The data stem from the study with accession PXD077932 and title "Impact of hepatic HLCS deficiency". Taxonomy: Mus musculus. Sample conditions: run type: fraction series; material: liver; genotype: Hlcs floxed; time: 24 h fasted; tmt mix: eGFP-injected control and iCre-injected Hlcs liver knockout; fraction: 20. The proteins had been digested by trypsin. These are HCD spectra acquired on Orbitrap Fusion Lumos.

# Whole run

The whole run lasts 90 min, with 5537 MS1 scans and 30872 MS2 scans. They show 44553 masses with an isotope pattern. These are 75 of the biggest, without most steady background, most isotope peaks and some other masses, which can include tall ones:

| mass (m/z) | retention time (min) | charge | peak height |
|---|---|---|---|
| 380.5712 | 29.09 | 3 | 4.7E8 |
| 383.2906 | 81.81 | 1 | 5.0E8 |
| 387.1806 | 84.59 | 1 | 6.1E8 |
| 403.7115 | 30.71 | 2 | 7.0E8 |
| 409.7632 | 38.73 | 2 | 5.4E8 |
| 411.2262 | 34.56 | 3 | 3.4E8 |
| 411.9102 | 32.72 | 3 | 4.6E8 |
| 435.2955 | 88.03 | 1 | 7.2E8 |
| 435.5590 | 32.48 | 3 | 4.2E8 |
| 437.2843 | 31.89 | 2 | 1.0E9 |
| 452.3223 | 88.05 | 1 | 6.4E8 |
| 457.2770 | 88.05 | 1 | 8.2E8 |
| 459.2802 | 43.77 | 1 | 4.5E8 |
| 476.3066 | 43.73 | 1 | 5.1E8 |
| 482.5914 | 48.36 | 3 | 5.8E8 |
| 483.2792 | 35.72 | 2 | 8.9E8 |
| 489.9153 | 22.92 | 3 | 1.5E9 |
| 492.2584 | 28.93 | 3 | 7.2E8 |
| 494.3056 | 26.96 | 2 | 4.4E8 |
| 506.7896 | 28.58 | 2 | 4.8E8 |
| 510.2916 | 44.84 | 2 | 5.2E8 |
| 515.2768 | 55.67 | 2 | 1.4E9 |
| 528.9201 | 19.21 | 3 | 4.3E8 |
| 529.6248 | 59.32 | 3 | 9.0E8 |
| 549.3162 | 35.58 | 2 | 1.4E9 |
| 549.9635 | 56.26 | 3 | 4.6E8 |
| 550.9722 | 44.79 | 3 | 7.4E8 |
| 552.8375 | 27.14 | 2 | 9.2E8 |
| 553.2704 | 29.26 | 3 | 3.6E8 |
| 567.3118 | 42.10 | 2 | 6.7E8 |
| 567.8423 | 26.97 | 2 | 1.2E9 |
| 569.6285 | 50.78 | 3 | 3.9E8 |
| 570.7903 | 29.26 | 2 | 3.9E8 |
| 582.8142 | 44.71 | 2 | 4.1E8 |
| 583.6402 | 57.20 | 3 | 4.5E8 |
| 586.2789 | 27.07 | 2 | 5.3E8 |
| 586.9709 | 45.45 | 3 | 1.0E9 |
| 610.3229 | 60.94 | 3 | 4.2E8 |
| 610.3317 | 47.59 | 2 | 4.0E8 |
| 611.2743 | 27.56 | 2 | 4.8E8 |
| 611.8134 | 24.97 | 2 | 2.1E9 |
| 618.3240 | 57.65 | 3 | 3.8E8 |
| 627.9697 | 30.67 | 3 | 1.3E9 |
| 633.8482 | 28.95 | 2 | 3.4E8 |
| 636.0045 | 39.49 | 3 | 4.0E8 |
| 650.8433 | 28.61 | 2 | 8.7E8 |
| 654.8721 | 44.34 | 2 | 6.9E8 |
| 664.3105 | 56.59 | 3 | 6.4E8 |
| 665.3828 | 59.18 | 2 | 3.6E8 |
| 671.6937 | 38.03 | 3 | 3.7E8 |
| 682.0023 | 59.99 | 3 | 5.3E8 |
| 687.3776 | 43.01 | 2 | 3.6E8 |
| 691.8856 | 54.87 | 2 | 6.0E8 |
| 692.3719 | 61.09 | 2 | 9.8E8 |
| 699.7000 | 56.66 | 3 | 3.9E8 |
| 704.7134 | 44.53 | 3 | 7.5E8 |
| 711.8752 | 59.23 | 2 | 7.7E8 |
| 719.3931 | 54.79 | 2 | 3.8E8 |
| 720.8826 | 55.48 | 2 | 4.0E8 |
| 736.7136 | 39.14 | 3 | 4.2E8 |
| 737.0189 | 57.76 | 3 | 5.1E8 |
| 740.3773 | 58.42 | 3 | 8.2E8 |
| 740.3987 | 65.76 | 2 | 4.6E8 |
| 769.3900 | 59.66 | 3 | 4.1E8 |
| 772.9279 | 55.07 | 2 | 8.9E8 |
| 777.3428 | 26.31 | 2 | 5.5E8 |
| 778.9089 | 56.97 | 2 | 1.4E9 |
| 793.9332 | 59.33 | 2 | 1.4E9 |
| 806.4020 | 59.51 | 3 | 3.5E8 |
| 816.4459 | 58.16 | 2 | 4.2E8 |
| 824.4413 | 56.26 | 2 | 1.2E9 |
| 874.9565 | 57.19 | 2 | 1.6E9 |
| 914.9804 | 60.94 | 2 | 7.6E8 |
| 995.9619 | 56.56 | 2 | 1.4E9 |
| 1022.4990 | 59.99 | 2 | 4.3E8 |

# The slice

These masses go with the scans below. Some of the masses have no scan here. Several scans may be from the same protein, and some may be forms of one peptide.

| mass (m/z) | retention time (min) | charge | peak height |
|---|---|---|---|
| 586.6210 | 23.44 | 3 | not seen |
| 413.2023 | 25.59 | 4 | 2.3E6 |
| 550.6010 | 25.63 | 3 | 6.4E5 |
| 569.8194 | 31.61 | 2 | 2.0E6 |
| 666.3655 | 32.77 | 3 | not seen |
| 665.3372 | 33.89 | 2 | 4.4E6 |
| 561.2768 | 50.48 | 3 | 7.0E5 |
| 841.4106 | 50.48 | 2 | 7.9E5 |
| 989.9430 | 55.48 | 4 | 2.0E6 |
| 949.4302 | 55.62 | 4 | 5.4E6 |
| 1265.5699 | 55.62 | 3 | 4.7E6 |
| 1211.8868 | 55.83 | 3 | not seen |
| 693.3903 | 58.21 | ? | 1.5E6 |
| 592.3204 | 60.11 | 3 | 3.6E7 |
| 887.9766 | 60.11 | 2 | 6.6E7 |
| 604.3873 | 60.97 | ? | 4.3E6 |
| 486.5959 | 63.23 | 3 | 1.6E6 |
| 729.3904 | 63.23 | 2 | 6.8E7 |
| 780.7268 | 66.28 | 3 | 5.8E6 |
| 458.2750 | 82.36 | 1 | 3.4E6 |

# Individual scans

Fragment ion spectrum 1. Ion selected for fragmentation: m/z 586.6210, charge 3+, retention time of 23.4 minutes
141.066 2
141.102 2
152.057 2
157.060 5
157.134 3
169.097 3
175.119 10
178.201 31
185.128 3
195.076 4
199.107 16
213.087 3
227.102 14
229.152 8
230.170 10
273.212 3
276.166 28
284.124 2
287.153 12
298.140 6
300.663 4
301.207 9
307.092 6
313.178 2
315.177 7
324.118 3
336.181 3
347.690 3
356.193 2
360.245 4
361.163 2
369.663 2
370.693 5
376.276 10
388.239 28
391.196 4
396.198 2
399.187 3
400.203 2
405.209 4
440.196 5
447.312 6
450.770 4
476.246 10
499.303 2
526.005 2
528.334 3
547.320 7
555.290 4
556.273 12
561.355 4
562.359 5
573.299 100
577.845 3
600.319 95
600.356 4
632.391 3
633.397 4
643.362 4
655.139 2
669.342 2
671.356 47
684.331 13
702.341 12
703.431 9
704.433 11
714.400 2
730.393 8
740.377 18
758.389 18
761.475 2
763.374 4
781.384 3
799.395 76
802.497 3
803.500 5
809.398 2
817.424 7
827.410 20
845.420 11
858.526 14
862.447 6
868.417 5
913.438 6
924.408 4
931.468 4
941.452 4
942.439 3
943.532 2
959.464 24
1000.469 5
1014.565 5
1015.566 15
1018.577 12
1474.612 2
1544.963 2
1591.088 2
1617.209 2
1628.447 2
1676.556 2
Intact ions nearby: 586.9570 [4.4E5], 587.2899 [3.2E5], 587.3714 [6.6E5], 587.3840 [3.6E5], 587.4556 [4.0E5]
Putative peptide: [+229.1629]-ASPDASSNPEPAETR (very strong)
Protein: Bridging integrator 2 (Bin2, D3Z6Q9)
Assigned peaks: y5 = 573.299, b4 = 600.319, y7 = 799.395, b5 = 671.356, b2 = 388.239, y2 = 276.166, b8 = 959.464, b7-18 = 827.410, b6-18 = 740.377, b6 = 758.389, int. PE-28 = 199.107, int. PE = 227.102, y6-18 = 684.331, y5^2 = 287.153, y5-17 = 556.273, y6 = 702.341, b7 = 845.420, y1 = 175.119, y4 = 476.246, whole tag = 230.170, b1 = 301.207, a6 = 730.393, a7 = 817.424, int. EPA = 298.140, y8 = 913.438, y9 = 1000.469, a2 = 360.245, y3 = 405.209, a8 = 931.468, b8-18 = 941.452, a5 = 643.362, y7-18^2 = 391.196, y5-18 = 555.290, int. PD = 213.087, a1 = 273.212, y7-18 = 781.384, b8-17 = 942.439, int. PAET = 399.187, int. PA = 169.097, int. PDA = 284.124, y7^2 = 400.203, int. PA-28 = 141.102

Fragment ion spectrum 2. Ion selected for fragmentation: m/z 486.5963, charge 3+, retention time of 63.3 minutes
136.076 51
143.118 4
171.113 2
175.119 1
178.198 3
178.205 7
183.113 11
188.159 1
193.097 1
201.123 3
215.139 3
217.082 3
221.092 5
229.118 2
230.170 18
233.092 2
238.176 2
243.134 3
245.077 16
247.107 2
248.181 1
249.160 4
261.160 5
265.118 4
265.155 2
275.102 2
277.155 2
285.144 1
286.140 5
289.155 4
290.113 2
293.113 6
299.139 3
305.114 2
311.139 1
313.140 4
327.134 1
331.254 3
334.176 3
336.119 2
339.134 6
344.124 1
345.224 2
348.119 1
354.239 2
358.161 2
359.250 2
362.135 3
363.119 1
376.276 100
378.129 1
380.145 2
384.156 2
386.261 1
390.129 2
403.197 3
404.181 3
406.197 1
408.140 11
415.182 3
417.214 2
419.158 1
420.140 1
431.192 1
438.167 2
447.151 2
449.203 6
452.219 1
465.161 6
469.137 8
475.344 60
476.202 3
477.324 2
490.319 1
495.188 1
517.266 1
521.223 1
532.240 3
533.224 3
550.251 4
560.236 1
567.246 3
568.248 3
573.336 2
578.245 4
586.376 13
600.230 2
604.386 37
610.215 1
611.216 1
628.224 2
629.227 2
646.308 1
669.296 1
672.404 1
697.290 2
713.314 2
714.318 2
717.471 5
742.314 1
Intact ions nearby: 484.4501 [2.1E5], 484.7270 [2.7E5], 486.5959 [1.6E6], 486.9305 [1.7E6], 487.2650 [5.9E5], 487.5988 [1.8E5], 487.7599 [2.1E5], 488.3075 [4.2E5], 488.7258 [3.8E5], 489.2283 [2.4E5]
Putative peptide: YGIDEYLEVK[+229.1629] (very strong)
Protein: Succinate-semialdehyde dehydrogenase, mitochondrial (Aldh5a1, Q8BWF0)
Assigned peaks: y1 = 376.276, y2 = 475.344, immonium Y = 136.076, y3 = 604.386, whole tag = 230.170, int. DE = 245.077, y3-18 = 586.376, int. DEY = 408.140, b4 = 449.203, int. EY = 293.113, int. GID = 286.140, b2 = 221.092, y4 = 717.471, b5 = 578.245, int. YL-28 = 249.160, int. GI-28 = 143.118, a5 = 550.251, int. EY-28 = 265.118, int. LE = 243.134, int. DE-28 = 217.082, int. LE-28 = 215.139, int. ID-28 = 201.123, b3 = 334.176, int. GIDE = 415.182, int. YL = 277.155, int. DEY-18 = 390.129, int. ID = 229.118, y1-17 = 359.250, int. IDE = 358.161, int. GI = 171.113, int. EY-18 = 275.102, y2^2 = 238.176, a2 = 193.097, int. EYL = 406.197, int. IDEY = 521.223, b5-18 = 560.236, b4-18 = 431.192

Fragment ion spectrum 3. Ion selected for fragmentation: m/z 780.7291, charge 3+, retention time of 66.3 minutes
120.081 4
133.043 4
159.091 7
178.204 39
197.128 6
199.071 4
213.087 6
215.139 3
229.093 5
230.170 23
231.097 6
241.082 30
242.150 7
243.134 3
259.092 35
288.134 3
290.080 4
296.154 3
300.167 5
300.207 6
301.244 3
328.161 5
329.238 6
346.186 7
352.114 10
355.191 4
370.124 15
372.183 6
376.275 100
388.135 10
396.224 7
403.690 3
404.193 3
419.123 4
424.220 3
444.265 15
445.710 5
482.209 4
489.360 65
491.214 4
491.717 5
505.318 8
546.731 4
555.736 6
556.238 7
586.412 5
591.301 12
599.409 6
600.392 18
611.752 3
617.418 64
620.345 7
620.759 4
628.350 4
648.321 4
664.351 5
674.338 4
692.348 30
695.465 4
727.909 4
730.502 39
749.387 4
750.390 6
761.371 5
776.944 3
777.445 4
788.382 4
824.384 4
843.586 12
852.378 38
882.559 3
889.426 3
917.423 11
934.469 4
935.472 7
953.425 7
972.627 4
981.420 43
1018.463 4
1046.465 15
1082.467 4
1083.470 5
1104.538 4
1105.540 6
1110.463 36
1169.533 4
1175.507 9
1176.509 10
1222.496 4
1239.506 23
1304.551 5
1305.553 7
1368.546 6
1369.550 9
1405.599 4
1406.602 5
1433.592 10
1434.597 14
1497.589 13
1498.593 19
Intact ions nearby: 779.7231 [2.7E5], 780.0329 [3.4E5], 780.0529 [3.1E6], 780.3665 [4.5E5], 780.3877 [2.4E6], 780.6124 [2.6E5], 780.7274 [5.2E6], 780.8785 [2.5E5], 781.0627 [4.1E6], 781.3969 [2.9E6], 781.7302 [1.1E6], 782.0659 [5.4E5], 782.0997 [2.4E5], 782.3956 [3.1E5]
Putative peptide: [+229.1629]-VDM[+15.9949]TC[+57.0215]EEEEELLQLK[+229.1629] (very strong)
Protein: Peptidyl-prolyl cis-trans isomerase FKBP8 (Fkbp8, O35465)
Assigned peaks: y1 = 376.275, y2 = 489.360, y3 = 617.418, b6 = 981.420, y4 = 730.502, b5 = 852.378, b7 = 1110.463, int. EE = 259.092, int. EE-18 = 241.082, b4 = 692.348, whole tag = 230.170, b8 = 1239.506, b10 13C = 1498.593, y3-17 = 600.392, int. EEE-18 = 370.124, b2 = 444.265, b7-64 = 1046.465, b10-64 13C = 1434.597, b10 = 1497.589, y5 = 843.586, b3 = 591.301, b6-64 = 917.423, int. EEE = 388.135, b8-64 13C = 1176.509, b10-64 = 1433.592, b8-64 = 1175.507, b9 13C = 1369.550, b9-64 13C = 1305.553, a6 = 953.425, int. LQ = 242.150, b9 = 1368.546, y3-18 = 599.409, b1 = 329.238, int. EE-28 = 231.097, b9-64 = 1304.551, a4 = 664.351, a7 13C = 1083.470, a7 = 1082.467, int. C[+57.0215]E = 290.080, a5 = 824.384, int. C[+57.0215]EE = 419.123, b4-64 = 628.350, b4-18 = 674.338, b5-64 = 788.382, immonium C(cam) = 133.043, y6 = 972.627, int. EL = 243.134, int. EL-28 = 215.139, a1 = 301.244

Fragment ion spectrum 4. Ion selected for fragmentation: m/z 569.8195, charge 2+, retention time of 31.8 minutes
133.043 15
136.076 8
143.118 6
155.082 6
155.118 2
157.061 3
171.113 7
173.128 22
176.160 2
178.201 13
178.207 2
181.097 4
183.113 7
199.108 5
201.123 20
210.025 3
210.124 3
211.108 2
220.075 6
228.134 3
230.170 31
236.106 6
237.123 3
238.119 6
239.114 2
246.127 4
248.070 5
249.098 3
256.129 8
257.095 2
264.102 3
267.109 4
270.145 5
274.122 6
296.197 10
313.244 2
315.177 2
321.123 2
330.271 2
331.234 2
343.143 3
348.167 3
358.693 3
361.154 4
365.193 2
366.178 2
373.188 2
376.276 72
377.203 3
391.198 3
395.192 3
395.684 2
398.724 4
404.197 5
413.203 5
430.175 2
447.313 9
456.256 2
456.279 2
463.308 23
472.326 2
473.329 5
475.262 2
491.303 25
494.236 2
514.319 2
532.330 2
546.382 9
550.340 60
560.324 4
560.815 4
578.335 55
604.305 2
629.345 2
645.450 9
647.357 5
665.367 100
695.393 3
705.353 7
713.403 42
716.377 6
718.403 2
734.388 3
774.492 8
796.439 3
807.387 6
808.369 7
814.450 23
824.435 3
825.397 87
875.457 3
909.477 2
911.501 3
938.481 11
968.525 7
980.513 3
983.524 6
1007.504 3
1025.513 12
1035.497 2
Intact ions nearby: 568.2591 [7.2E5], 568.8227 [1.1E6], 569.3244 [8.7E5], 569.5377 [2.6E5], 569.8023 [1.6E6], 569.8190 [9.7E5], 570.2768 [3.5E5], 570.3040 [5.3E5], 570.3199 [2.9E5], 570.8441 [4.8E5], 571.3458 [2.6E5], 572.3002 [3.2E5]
Putative peptide: GIGPTYSSK[+229.1629] (very strong)
Protein: Adenylosuccinate synthetase isozyme 1 (Adss1, P28650)
Assigned peaks: y1 = 376.276, y3 = 550.340, y4 = 713.403, whole tag = 230.170, y2 = 463.308, y5 = 814.450, int. GPT = 256.129, immonium Y = 136.076, y7 = 968.525, b2 = 171.113, a2 = 143.118, int. GPT-18 = 238.119, y5-18^2 = 398.724, p-18^2 = 560.815, y5-18 = 796.439, b3 = 228.134, y4-18 = 695.393, y6 = 911.501, b3-18 = 210.124, y6^2 = 456.256, y3-18 = 532.330

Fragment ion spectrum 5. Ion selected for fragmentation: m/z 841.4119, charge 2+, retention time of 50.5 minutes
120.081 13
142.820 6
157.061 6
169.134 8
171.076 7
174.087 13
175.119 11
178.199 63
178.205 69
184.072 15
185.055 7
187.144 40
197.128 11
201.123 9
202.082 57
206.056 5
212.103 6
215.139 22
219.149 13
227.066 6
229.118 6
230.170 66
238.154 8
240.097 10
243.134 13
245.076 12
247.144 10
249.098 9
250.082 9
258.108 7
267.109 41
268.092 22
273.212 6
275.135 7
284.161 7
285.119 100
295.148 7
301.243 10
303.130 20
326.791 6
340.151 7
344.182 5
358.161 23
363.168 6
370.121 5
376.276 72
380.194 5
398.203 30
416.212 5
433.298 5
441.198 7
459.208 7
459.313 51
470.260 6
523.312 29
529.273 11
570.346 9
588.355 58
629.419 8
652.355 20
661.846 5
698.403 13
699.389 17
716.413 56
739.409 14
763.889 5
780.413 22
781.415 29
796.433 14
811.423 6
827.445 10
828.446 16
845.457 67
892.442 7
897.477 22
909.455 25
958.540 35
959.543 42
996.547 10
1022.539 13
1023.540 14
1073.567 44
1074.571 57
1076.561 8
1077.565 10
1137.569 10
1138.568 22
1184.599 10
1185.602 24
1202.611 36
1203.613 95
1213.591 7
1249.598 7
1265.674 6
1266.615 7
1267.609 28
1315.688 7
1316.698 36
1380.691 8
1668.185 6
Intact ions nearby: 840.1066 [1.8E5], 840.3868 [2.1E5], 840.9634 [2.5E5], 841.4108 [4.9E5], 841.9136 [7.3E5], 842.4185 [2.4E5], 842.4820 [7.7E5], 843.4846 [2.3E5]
Putative peptide: NSTIEDLEQEM[+15.9949]K[+229.1629] (very strong)
Protein: GRIP and coiled-coil domain-containing protein 2 (Gcc2, Q8CHG3)
Assigned peaks: b3-18 = 285.119, y1 = 376.276, y5-64 = 845.457, whole tag = 230.170, y3-64 = 588.355, b2 = 202.082, y7-64 13C = 1074.571, y4-64 = 716.413, y2-64 = 459.313, y7-64 = 1073.567, y6-64 13C = 959.543, y8-64 = 1202.611, y6-64 = 958.540, b4-18 = 398.203, y2 = 523.312, y5 = 909.455, int. IED = 358.161, y4 = 780.413, b3 = 303.130, y3 = 652.355, b2-18 = 184.072, y6 13C = 1023.540, a2 = 174.087, y6 = 1022.539, y7 = 1137.569, int. IED-18 = 340.151, y9-64 = 1315.688, y8 = 1266.615, b2-17 = 185.055, int. TIED = 459.208, a3 = 275.135, int. TIE = 344.182, b4 = 416.212

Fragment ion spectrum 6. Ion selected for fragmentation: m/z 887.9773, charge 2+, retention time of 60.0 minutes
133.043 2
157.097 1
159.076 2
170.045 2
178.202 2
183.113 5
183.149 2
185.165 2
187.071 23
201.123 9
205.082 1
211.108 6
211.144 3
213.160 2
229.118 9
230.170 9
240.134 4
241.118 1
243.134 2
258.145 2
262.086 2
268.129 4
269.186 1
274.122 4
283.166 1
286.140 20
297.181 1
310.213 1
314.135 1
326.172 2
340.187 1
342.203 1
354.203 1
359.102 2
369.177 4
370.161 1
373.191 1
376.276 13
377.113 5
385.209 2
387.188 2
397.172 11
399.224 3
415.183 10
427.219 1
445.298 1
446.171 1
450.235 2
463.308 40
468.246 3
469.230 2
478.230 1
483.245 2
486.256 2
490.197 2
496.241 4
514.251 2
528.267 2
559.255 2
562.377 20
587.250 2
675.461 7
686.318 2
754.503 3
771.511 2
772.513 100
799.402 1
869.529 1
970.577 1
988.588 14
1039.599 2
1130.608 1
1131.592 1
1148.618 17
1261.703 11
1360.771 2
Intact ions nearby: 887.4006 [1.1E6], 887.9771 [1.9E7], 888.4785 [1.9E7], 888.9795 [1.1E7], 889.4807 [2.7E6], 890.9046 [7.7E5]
Putative peptide: EVGEVLC[+57.0215]TDPLVSK[+229.1629] (very strong)
Protein: Succinate-semialdehyde dehydrogenase, mitochondrial (Aldh5a1, Q8BWF0)
Assigned peaks: y5 = 772.513, y2 = 463.308, int. GE = 187.071, y3 = 562.377, b3 = 286.140, y8 = 1148.618, y7 = 988.588, y1 = 376.276, y9 = 1261.703, b4-18 = 397.172, b4 = 415.183, whole tag = 230.170, a2 = 201.123, b2 = 229.118, y4 = 675.461, b2-18 = 211.108, int. C[+57.0215]TD = 377.113, b5-18 = 496.241, int. LC[+57.0215] = 274.122, b3-18 = 268.129, int. PL = 211.144, y5-18 = 754.503, int. GEVL = 399.224, b5 = 514.251, int. C[+57.0215]TD-18 = 359.102, int. VGEV = 385.209, int. LC[+57.0215]TD = 490.197, a5 = 486.256, y10 = 1360.771, a4 = 387.188, int. PL-28 = 183.149, a3 = 258.145, immonium C(cam) = 133.043, int. DPL = 326.172, int. VL = 213.160, int. VL-28 = 185.165, int. GE-28 = 159.076, int. C[+57.0215]T = 262.086, int. EVL = 342.203, int. PLV = 310.213, int. TDP = 314.135, int. VLC[+57.0215] = 373.191, y8-18 = 1130.608, int. TDPL = 427.219, y2-18 = 445.298, y8-17 = 1131.592, int. VG = 157.097, y6-18 = 869.529, y7-18 = 970.577

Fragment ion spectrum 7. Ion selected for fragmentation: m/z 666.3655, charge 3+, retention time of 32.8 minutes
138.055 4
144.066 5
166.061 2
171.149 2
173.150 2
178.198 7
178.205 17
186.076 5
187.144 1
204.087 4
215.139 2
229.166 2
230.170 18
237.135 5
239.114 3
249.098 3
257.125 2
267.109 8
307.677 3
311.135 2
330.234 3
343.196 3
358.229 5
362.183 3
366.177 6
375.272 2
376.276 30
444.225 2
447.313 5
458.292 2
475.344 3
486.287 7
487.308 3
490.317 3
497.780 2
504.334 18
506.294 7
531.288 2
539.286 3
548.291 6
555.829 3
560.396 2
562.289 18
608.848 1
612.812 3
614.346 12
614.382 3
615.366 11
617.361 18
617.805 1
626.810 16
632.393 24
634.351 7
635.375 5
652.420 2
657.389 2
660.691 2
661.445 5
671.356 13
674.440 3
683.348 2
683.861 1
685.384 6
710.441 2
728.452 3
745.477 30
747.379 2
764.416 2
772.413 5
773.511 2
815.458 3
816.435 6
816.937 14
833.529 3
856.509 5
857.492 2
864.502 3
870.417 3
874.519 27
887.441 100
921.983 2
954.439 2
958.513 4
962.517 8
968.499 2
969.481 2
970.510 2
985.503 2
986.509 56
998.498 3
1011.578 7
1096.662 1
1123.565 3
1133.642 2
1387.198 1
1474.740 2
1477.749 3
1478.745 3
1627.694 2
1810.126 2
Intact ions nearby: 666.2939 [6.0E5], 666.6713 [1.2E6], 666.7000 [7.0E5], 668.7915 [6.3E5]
Putative peptide: [+229.1629]-QQQASDVHELQQK[+229.1629] (very strong)
Protein: GRIP and coiled-coil domain-containing protein 2 (Gcc2, Q8CHG3)
Assigned peaks: b6 = 887.441, b7 = 986.509, y1 = 376.276, y4 = 745.477, y5 = 874.519, y3 = 632.393, whole tag = 230.170, b8^2 = 562.289, y2 = 504.334, b9^2 = 626.810, b3 = 614.346, y3-17 = 615.366, int. HE = 267.109, b2 = 486.287, y6^2 = 506.294, y6 = 1011.578, int. VHE = 366.177, b4 = 685.384, b5 = 772.413, y5-18 = 856.509, b1 = 358.229, int. VH = 237.135, a7 = 958.513, int. HE-28 = 239.114, y2-17 = 487.308, int. HE-18 = 249.098, b6-17 = 870.417, b8 = 1123.565, y7^2 = 555.829, y3-18 = 614.382, y4-17 = 728.452, a1 = 330.234, b7-17 = 969.481, p-17^3 = 660.691, b7-18 = 968.499, y6-17^2 = 497.780, a2 = 458.292, y5-17 = 857.492, b11^2 = 747.379, int. QQ = 257.125, a4 = 657.389, b10^2 = 683.348, b9-18^2 = 617.805, y10-17^2 = 683.861

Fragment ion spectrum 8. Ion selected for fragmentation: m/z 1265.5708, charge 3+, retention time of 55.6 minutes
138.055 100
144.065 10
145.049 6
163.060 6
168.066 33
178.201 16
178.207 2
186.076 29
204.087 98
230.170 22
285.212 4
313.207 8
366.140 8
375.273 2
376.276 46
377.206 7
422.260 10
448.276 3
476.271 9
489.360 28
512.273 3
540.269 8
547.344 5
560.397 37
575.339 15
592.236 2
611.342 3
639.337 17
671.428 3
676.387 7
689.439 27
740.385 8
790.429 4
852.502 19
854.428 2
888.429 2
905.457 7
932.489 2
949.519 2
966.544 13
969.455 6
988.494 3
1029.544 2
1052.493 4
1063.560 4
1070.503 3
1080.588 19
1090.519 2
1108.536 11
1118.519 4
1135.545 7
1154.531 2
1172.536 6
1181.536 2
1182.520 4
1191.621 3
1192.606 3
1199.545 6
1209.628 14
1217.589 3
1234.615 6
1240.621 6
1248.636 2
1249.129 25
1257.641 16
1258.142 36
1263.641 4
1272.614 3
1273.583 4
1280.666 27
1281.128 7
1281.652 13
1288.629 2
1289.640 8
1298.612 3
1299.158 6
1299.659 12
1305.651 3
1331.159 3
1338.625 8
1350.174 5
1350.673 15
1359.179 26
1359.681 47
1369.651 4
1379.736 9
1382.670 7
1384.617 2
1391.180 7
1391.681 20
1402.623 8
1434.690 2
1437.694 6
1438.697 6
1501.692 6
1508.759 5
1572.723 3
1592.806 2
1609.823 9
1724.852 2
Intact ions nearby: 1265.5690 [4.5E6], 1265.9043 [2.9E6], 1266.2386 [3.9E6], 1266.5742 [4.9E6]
Putative peptide: [+229.1629]-M[+15.9949]YVTN[+1216.4229]DTEVAENNYEALK[+229.1629] (strong)
Protein: Lysosomal protective protein (Ctsa, P16675)
Assigned peaks: HexNAc fragment oxonium = 138.055, HexNAc oxonium = 204.087, y1 = 376.276, y3 = 560.397, HexNAc-2H2O oxonium = 168.066, HexNAc-H2O oxonium = 186.076, y2 = 489.360, y9 = 1280.666, y4 = 689.439, whole tag = 230.170, Y1^2 13C = 1391.681, y5 = 852.502, y7 = 1080.588, b3 = 639.337, b3-64 = 575.339, y8 = 1209.628, y6 = 966.544, HexNAc fragment oxonium = 144.065, b2-64 = 476.271, y12 = 1609.823, y10 = 1379.736, Y0^2 = 1289.640, b2 = 540.269, HexHexNAc oxonium = 366.140, b4 = 740.385, b4-64 = 676.387, b8-64 = 1135.545, Y1^2 = 1391.180, b6-64 = 905.457, b1 = 377.206, b8 = 1199.545, b6 = 969.455, b9-64 = 1234.615, b5-64 = 790.429, b8-17 = 1182.520, b7-18 = 1052.493, b10 = 1369.651, y7-17 = 1063.560, y9-17 = 1263.641, b9 = 1298.612, y4-18 = 671.428, a3 = 611.342, b10-64 = 1305.651, y8-18 = 1191.621, y8-17 = 1192.606, a2 = 512.273, b7 = 1070.503, y13 = 1724.852, b11-64 = 1434.690, b5 = 854.428, y6-17 = 949.519, y12-17 = 1592.806, b8-18 = 1181.536

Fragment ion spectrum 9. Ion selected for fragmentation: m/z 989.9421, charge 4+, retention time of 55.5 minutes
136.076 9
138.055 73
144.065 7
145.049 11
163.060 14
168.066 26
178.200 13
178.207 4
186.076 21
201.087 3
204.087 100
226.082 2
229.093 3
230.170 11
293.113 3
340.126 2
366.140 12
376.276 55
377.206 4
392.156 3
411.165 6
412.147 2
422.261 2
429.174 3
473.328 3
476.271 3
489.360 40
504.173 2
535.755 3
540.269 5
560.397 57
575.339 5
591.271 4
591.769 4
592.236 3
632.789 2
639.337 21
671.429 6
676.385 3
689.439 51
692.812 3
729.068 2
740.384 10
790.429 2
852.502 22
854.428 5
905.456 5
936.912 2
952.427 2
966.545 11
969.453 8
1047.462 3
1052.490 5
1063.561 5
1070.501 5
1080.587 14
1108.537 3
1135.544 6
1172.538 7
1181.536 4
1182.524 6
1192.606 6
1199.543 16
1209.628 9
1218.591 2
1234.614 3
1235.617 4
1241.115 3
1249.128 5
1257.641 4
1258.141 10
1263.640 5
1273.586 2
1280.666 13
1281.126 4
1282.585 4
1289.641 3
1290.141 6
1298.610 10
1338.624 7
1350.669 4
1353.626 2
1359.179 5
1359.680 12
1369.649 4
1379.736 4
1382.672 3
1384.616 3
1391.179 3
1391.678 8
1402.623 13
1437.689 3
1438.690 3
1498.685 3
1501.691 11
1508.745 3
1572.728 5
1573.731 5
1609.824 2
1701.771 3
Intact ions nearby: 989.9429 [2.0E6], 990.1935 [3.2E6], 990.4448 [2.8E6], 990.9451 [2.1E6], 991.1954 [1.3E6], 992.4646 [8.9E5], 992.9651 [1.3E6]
Putative peptide: [+229.1629]-M[+15.9949]YVTN[+1378.4757]DTEVAENNYEALK[+229.1629] (strong)
Protein: Lysosomal protective protein (Ctsa, P16675)
Assigned peaks: HexNAc oxonium = 204.087, HexNAc fragment oxonium = 138.055, y3 = 560.397, y1 = 376.276, y4 = 689.439, y2 = 489.360, HexNAc-2H2O oxonium = 168.066, y5 = 852.502, b3 = 639.337, HexNAc-H2O oxonium = 186.076, b8 = 1199.543, y7 = 1080.587, y9 = 1280.666, HexHexNAc oxonium = 366.140, whole tag = 230.170, y6 = 966.545, b9 = 1298.610, b4 = 740.384, y8 = 1209.628, immonium Y = 136.076, Y1^2 13C = 1391.678, b6 = 969.453, HexNAc fragment oxonium = 144.065, b8-17 = 1182.524, y8-17 = 1192.606, Y0^2 13C = 1290.141, b8-64 = 1135.544, y4-18 = 671.429, b7 = 1070.501, b7-18 = 1052.490, b3-64 = 575.339, y7-17 = 1063.561, y9-17 = 1263.640, b5 = 854.428, b2 = 540.269, b6-64 = 905.456, b10 = 1369.649, b1 = 377.206, b9-64 13C = 1235.617, y10 = 1379.736, b8-18 = 1181.536, b9-64 = 1234.614, int. NN = 229.093, b4-64 = 676.385, Y0^2 = 1289.641, int. AE = 201.087, int. YE = 293.113, b11 = 1498.685, int. NNY = 392.156, Y1^2 = 1391.179, b2-64 = 476.271, int. AENN = 429.174, y12 = 1609.824, b6-17 = 952.427, b5-64 = 790.429

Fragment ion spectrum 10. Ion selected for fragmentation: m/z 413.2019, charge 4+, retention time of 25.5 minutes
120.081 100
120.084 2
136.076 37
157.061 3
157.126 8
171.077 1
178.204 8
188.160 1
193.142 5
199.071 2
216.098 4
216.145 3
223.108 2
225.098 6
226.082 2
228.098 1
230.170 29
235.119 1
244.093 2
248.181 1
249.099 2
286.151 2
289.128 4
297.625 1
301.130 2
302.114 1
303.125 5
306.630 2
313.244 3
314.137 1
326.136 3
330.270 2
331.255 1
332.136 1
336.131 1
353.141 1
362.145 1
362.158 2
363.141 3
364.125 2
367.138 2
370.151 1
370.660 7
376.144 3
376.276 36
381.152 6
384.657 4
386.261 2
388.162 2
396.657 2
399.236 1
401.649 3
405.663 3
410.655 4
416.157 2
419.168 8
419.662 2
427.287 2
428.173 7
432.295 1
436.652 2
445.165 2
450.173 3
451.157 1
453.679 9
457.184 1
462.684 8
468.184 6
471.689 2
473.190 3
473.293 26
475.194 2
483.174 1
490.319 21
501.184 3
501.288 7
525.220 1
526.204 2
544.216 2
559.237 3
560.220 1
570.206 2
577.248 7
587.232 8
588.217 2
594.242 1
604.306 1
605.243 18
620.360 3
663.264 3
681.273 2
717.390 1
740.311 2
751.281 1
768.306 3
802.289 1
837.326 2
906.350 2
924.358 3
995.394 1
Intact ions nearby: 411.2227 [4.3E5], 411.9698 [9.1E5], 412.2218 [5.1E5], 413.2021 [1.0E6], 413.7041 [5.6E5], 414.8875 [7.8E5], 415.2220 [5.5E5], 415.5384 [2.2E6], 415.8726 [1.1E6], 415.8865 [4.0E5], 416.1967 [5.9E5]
Putative peptide: NEHSHYSSAFNK[+229.1629] (very strong)
Protein: Complement component C6 (C6, E9Q6D8)
Assigned peaks: immonium F = 120.081, immonium Y = 136.076, y1 = 376.276, whole tag = 230.170, y2-17 = 473.293, y2 = 490.319, b5 = 605.243, b5-18 = 587.232, b7-18^2 = 419.168, b8-18^2 = 462.684, a5 = 577.248, b7^2 = 428.173, b4 = 468.184, int. HS = 225.098, b3 = 381.152, b5^2 = 303.125, b6^2 = 384.657, a2 = 216.098, b6-17^2 = 376.144, y3-17 = 620.360, b6 = 768.306, b8-18 = 924.358, b4-18 = 450.173, b3-18 = 363.141, b2-18 = 226.082, b2 = 244.093, b8^2 = 471.689, b7-17^2 = 419.662, b5-17 = 588.217, b3-17 = 364.125, int. SHY = 388.162, int. HSH = 362.158, a6 = 740.311, int. HY = 301.130, int. SHYS = 475.194, b7-18 = 837.326, b6-17 = 751.281, int. SHY-18 = 370.151, int. HSHY = 525.220, b9-18 = 995.394, b4-17 = 451.157

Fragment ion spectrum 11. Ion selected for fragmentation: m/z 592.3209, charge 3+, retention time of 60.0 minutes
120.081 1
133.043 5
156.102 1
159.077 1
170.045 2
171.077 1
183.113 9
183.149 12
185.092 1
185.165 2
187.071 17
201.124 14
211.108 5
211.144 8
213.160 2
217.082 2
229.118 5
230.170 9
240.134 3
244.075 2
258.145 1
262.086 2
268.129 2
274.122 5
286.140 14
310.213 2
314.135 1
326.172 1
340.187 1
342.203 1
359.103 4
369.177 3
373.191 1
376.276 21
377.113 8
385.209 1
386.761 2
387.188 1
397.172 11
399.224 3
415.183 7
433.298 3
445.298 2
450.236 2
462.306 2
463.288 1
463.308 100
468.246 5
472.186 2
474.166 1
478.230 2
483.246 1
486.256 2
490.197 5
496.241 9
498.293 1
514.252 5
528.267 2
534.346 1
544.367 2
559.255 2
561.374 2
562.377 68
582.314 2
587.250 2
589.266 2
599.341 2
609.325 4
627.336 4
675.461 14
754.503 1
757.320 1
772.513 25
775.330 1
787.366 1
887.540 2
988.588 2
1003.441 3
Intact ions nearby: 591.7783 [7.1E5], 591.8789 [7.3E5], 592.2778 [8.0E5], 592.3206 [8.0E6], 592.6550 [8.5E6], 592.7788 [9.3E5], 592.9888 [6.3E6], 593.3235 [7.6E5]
The same neutral mass as scan 6, at another charge and at about the same time. Shared peaks include scan 6's b4, b5, y1, y2, y3, y4, y5 and y7.
Putative peptide: EVGEVLC[+57.0215]TDPLVSK[+229.1629] (very strong)
Protein: Succinate-semialdehyde dehydrogenase, mitochondrial (Aldh5a1, Q8BWF0)
Assigned peaks: y2 = 463.308, y3 = 562.377, y5 = 772.513, y1 = 376.276, int. GE = 187.071, a2 = 201.124, y4 = 675.461, b3 = 286.140, int. PL-28 = 183.149, b4-18 = 397.172, b5-18 = 496.241, whole tag = 230.170, int. PL = 211.144, int. C[+57.0215]TD = 377.113, b4 = 415.183, b2-18 = 211.108, b5 = 514.252, b2 = 229.118, int. LC[+57.0215] = 274.122, int. LC[+57.0215]TD = 490.197, immonium C(cam) = 133.043, int. C[+57.0215]TD-18 = 359.103, b6 = 627.336, b6-18 = 609.325, int. GEVL = 399.224, b9 = 1003.441, a5 = 486.256, y6 = 887.540, y3-18 = 544.367, int. TD = 217.082, y7 = 988.588, int. VL-28 = 185.165, y5^2 = 386.761, int. VL = 213.160, b3-18 = 268.129, int. C[+57.0215]T-18 = 244.075, a6 = 599.341, int. C[+57.0215]T = 262.086, int. PLV = 310.213, y2-18 = 445.298, y5-18 = 754.503, b7 = 787.366, int. VGEV = 385.209, int. EVL = 342.203, int. DPL = 326.172, int. GE-28 = 159.077, int. VLC[+57.0215] = 373.191, int. TDP = 314.135, int. C[+57.0215]TDP = 474.166, a3 = 258.145, a4 = 387.188

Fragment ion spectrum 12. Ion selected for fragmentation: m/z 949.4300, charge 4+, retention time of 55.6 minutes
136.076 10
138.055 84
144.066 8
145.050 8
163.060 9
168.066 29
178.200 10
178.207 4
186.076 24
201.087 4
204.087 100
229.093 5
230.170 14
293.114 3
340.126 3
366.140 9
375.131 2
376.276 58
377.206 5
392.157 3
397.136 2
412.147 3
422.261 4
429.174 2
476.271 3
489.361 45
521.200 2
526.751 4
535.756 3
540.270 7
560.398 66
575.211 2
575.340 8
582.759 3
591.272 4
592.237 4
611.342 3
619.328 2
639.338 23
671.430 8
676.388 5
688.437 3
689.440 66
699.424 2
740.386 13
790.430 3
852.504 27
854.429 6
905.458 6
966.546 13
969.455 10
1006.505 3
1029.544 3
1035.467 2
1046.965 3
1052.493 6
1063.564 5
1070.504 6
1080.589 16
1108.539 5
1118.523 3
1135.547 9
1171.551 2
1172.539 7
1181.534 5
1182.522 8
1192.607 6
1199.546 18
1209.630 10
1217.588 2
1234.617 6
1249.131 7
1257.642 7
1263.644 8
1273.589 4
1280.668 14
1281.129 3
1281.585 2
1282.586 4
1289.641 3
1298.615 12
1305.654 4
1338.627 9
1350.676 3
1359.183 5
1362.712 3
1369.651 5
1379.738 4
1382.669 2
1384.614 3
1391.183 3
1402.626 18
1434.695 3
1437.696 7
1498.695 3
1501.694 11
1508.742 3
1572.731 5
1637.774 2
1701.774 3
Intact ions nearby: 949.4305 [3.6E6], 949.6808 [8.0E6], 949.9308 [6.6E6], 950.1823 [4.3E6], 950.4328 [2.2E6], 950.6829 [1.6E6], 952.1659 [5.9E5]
Putative peptide: [+229.1629]-M[+15.9949]YVTN[+1216.4229]DTEVAENNYEALK[+229.1629] (strong)
Protein: Lysosomal protective protein (Ctsa, P16675)
Assigned peaks: HexNAc oxonium = 204.087, HexNAc fragment oxonium = 138.055, y4 = 689.440, y3 = 560.398, y1 = 376.276, y2 = 489.361, HexNAc-2H2O oxonium = 168.066, y5 = 852.504, HexNAc-H2O oxonium = 186.076, b3 = 639.338, b8 = 1199.546, y7 = 1080.589, y9 = 1280.668, whole tag = 230.170, y6 = 966.546, b4 = 740.386, b9 = 1298.615, y8 = 1209.630, b6 = 969.455, immonium Y = 136.076, HexHexNAc oxonium = 366.140, b8-64 = 1135.547, y4-18 = 671.430, b8-17 = 1182.522, b3-64 = 575.340, HexNAc fragment oxonium = 144.066, y9-17 = 1263.644, b2 = 540.270, b6-64 = 905.458, b7 = 1070.504, b7-18 = 1052.493, b5 = 854.429, b9-64 = 1234.617, y8-17 = 1192.607, b1 = 377.206, y7-17 = 1063.564, b8-18 = 1181.534, b4-64 = 676.388, int. NN = 229.093, b10 = 1369.651, int. AE = 201.087, y10 = 1379.738, b10-64 = 1305.654, b2-64 = 476.271, Y1^2 = 1391.183, b7-64 = 1006.505, b11 = 1498.695, int. NNY = 392.157, int. YE = 293.114, Y0^2 = 1289.641, b11-64 = 1434.695, b5-64 = 790.430, y10-17 = 1362.712, a3 = 611.342, a8 = 1171.551, b9-17 = 1281.585, int. AENN = 429.174, int. ENNY = 521.200

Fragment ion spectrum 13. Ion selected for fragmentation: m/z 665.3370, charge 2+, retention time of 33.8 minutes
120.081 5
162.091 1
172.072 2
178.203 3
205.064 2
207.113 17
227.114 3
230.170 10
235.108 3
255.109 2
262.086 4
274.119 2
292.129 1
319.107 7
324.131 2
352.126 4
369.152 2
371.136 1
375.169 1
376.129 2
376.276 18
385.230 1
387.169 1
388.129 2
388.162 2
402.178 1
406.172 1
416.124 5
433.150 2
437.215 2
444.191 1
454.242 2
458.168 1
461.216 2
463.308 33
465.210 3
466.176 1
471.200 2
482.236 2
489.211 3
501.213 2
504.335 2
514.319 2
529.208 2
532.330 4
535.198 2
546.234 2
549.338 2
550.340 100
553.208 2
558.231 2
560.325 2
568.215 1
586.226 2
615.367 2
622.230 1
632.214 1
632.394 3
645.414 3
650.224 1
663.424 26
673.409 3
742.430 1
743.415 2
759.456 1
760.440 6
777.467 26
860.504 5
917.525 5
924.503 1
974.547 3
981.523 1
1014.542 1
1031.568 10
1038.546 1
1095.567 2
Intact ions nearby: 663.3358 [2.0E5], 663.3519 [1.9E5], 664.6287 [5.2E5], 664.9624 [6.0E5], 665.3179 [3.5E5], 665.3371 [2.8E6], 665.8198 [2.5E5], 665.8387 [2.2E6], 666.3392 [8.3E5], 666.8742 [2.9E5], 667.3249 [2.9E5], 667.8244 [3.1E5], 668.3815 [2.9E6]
Putative peptide: SFGGGM[+15.9949]NLSSK[+229.1629] (very strong)
Protein: Mitochondrial-processing peptidase subunit beta (Pmpcb, Q9CXT8)
Assigned peaks: y3 = 550.340, y2 = 463.308, y4 = 663.424, y5 = 777.467, y1 = 376.276, a2 = 207.113, y9-64 = 1031.568, whole tag = 230.170, int. GM[+15.9949]N = 319.107, y5-17 = 760.440, y6-64 = 860.504, y7-64 = 917.525, immonium F = 120.081, y3-18 = 532.330, int. M[+15.9949]N = 262.086, b2 = 235.108, b6-64 = 489.211, y8-64 = 974.547, y4-18 = 645.414, y9 = 1095.567, int. GGG = 172.072, b3-18 = 274.119, int. GM[+15.9949] = 205.064, b6-18 = 535.198, b5-18 = 388.162, y6-17^2 = 454.242, b6 = 553.208, int. GGM[+15.9949]N = 376.129, b3 = 292.129, int. M[+15.9949]NL = 375.169, b7-17 = 650.224, b5 = 406.172, y8 = 1038.546, y6 = 924.503, y5-18 = 759.456, y7 = 981.523

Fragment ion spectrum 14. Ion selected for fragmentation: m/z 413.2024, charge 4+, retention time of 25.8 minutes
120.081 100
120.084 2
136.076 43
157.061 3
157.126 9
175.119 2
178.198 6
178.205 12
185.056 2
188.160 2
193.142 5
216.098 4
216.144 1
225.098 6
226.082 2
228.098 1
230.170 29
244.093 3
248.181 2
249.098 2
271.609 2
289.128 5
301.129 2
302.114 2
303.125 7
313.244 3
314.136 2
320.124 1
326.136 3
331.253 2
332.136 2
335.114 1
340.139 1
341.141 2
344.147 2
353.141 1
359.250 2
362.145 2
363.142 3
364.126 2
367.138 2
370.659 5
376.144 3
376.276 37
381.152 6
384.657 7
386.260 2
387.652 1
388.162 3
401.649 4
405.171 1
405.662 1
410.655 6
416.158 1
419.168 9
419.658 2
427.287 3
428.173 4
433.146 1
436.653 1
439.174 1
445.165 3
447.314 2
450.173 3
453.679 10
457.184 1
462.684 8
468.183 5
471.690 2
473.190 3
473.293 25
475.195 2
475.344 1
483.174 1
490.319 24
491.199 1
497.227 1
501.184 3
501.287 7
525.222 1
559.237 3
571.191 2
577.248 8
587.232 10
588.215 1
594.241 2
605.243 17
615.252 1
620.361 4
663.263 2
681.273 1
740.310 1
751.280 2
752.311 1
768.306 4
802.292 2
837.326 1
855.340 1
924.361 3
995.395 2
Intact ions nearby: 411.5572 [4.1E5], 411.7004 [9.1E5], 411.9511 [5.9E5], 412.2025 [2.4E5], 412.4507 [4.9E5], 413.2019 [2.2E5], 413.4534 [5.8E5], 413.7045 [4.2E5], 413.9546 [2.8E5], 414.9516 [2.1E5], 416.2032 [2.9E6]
Same precursor as scan 10 and at about the same time. Recurring here: that scan's b5, b5^2, b6, b6^2, b7^2, b8^2, y1 and y2.
Putative peptide: NEHSHYSSAFNK[+229.1629] (very strong)
Protein: Complement component C6 (C6, E9Q6D8)
Assigned peaks: immonium F = 120.081, immonium Y = 136.076, y1 = 376.276, whole tag = 230.170, y2-17 = 473.293, y2 = 490.319, b5 = 605.243, b5-18 = 587.232, b7-18^2 = 419.168, b8-18^2 = 462.684, a5 = 577.248, b5^2 = 303.125, b6^2 = 384.657, int. HS = 225.098, b3 = 381.152, b4 = 468.183, b7^2 = 428.173, a2 = 216.098, b6 = 768.306, y3-17 = 620.361, b3-18 = 363.142, int. SHY = 388.162, b2 = 244.093, b4-18 = 450.173, b8-18 = 924.361, b6-17^2 = 376.144, int. SHYS = 475.195, b3-17 = 364.126, b7-17^2 = 419.658, y1-17 = 359.250, b9-18 = 995.395, int. HY = 301.129, b2-18 = 226.082, b8^2 = 471.690, b6-17 = 751.280, b7 = 855.340, int. HSHY = 525.222, a6 = 740.310, b5-17 = 588.215, b7-18 = 837.326, int. EHSH = 491.199

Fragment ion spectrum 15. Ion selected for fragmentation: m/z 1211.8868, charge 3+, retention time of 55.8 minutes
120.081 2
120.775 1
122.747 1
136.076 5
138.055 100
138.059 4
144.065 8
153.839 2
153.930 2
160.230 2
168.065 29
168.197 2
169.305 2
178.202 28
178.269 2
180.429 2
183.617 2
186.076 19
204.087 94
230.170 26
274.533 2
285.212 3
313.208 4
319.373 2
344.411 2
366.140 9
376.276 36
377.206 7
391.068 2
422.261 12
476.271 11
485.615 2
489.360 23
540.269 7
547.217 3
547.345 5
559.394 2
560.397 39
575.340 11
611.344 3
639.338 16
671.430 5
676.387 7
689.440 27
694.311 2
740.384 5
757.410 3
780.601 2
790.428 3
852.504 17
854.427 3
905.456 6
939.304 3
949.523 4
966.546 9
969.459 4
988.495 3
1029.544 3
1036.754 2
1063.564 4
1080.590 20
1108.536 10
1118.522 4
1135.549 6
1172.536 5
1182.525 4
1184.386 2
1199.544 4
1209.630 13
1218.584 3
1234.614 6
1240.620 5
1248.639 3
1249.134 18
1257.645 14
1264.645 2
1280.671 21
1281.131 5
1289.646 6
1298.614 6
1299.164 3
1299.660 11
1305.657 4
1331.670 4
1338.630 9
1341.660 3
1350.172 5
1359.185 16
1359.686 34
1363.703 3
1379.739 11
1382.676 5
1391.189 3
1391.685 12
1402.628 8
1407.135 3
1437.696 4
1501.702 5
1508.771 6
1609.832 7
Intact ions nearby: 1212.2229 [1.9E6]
Putative peptide: [+229.1629]-M[+15.9949]YVTN[+1054.3700]DTEVAENNYEALK[+229.1629] selected as M+1 (strong)
Protein: Lysosomal protective protein (Ctsa, P16675)
Assigned peaks: HexNAc fragment oxonium = 138.055, HexNAc oxonium = 204.087, y3 = 560.397, y1 = 376.276, HexNAc-2H2O oxonium = 168.065, y4 = 689.440, whole tag = 230.170, y2 = 489.360, y9 = 1280.671, y7 = 1080.590, HexNAc-H2O oxonium = 186.076, y5 = 852.504, b3 = 639.338, y8 = 1209.630, Y1^2 13C = 1391.685, y10 = 1379.739, b2-64 = 476.271, b3-64 = 575.340, y6 = 966.546, HexHexNAc oxonium = 366.140, HexNAc fragment oxonium = 144.065, b1 = 377.206, b4-64 = 676.387, y12 = 1609.832, b2 = 540.269, Y0^2 = 1289.646, b8-64 = 1135.549, b6-64 = 905.456, b9 = 1298.614, b9-64 = 1234.614, y11 = 1508.771, b4 = 740.384, immonium Y = 136.076, y4-18 = 671.430, y7-17 = 1063.564, b8 = 1199.544, b8-17 = 1182.525, b10-64 = 1305.657, y6-17 = 949.523, b6 = 969.459, b5 = 854.427, Y1^2 = 1391.189, a3 = 611.344, b5-64 = 790.428

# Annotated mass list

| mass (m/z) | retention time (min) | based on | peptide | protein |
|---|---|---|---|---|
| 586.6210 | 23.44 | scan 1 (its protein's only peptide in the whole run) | [+229.1629]-ASPDASSNPEPAETR | Bin2 (rests on one peptide) |
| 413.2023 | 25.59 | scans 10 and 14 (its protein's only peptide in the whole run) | NEHSHYSSAFNK[+229.1629] | C6 (rests on one peptide) |
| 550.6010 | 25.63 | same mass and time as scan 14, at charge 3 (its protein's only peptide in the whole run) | NEHSHYSSAFNK[+229.1629] | C6 (rests on one peptide) |
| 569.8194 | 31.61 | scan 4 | GIGPTYSSK[+229.1629] | Adss1 |
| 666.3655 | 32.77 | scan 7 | [+229.1629]-QQQASDVHELQQK[+229.1629] | Gcc2 |
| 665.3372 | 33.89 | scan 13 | SFGGGM[+15.9949]NLSSK[+229.1629] | Pmpcb |
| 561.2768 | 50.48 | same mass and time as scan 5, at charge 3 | NSTIEDLEQEM[+15.9949]K[+229.1629] | Gcc2 |
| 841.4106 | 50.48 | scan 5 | NSTIEDLEQEM[+15.9949]K[+229.1629] | Gcc2 |
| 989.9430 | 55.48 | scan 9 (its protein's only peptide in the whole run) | [+229.1629]-M[+15.9949]YVTN[+1378.4757]DTEVAENNYEALK[+229.1629] | Ctsa (rests on one peptide) |
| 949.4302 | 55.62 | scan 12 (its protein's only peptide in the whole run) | [+229.1629]-M[+15.9949]YVTN[+1216.4229]DTEVAENNYEALK[+229.1629] | Ctsa (rests on one peptide) |
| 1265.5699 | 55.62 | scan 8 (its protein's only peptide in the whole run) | [+229.1629]-M[+15.9949]YVTN[+1216.4229]DTEVAENNYEALK[+229.1629] | Ctsa (rests on one peptide) |
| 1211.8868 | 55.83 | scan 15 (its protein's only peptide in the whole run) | [+229.1629]-M[+15.9949]YVTN[+1054.3700]DTEVAENNYEALK[+229.1629] selected as M+1 | Ctsa (rests on one peptide) |
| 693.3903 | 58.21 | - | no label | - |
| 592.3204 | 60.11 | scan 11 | EVGEVLC[+57.0215]TDPLVSK[+229.1629] | Aldh5a1 |
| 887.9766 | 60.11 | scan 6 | EVGEVLC[+57.0215]TDPLVSK[+229.1629] | Aldh5a1 |
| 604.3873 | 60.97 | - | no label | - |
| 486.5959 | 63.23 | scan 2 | YGIDEYLEVK[+229.1629] | Aldh5a1 |
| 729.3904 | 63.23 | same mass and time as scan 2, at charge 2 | YGIDEYLEVK[+229.1629] | Aldh5a1 |
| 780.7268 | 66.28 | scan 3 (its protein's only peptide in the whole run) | [+229.1629]-VDM[+15.9949]TC[+57.0215]EEEEELLQLK[+229.1629] | Fkbp8 (rests on one peptide) |
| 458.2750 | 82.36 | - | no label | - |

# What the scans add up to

- Scans 2, 6 and 11: 2 peptides of Succinate-semialdehyde dehydrogenase, mitochondrial (Aldh5a1, Q8BWF0). These scans cover residues 254-267 and 507-516 of its 523 residues.
- Scans 5 and 7: 2 peptides of GRIP and coiled-coil domain-containing protein 2 (Gcc2, Q8CHG3). These scans cover residues 505-517 and 1172-1183 of its 1680 residues.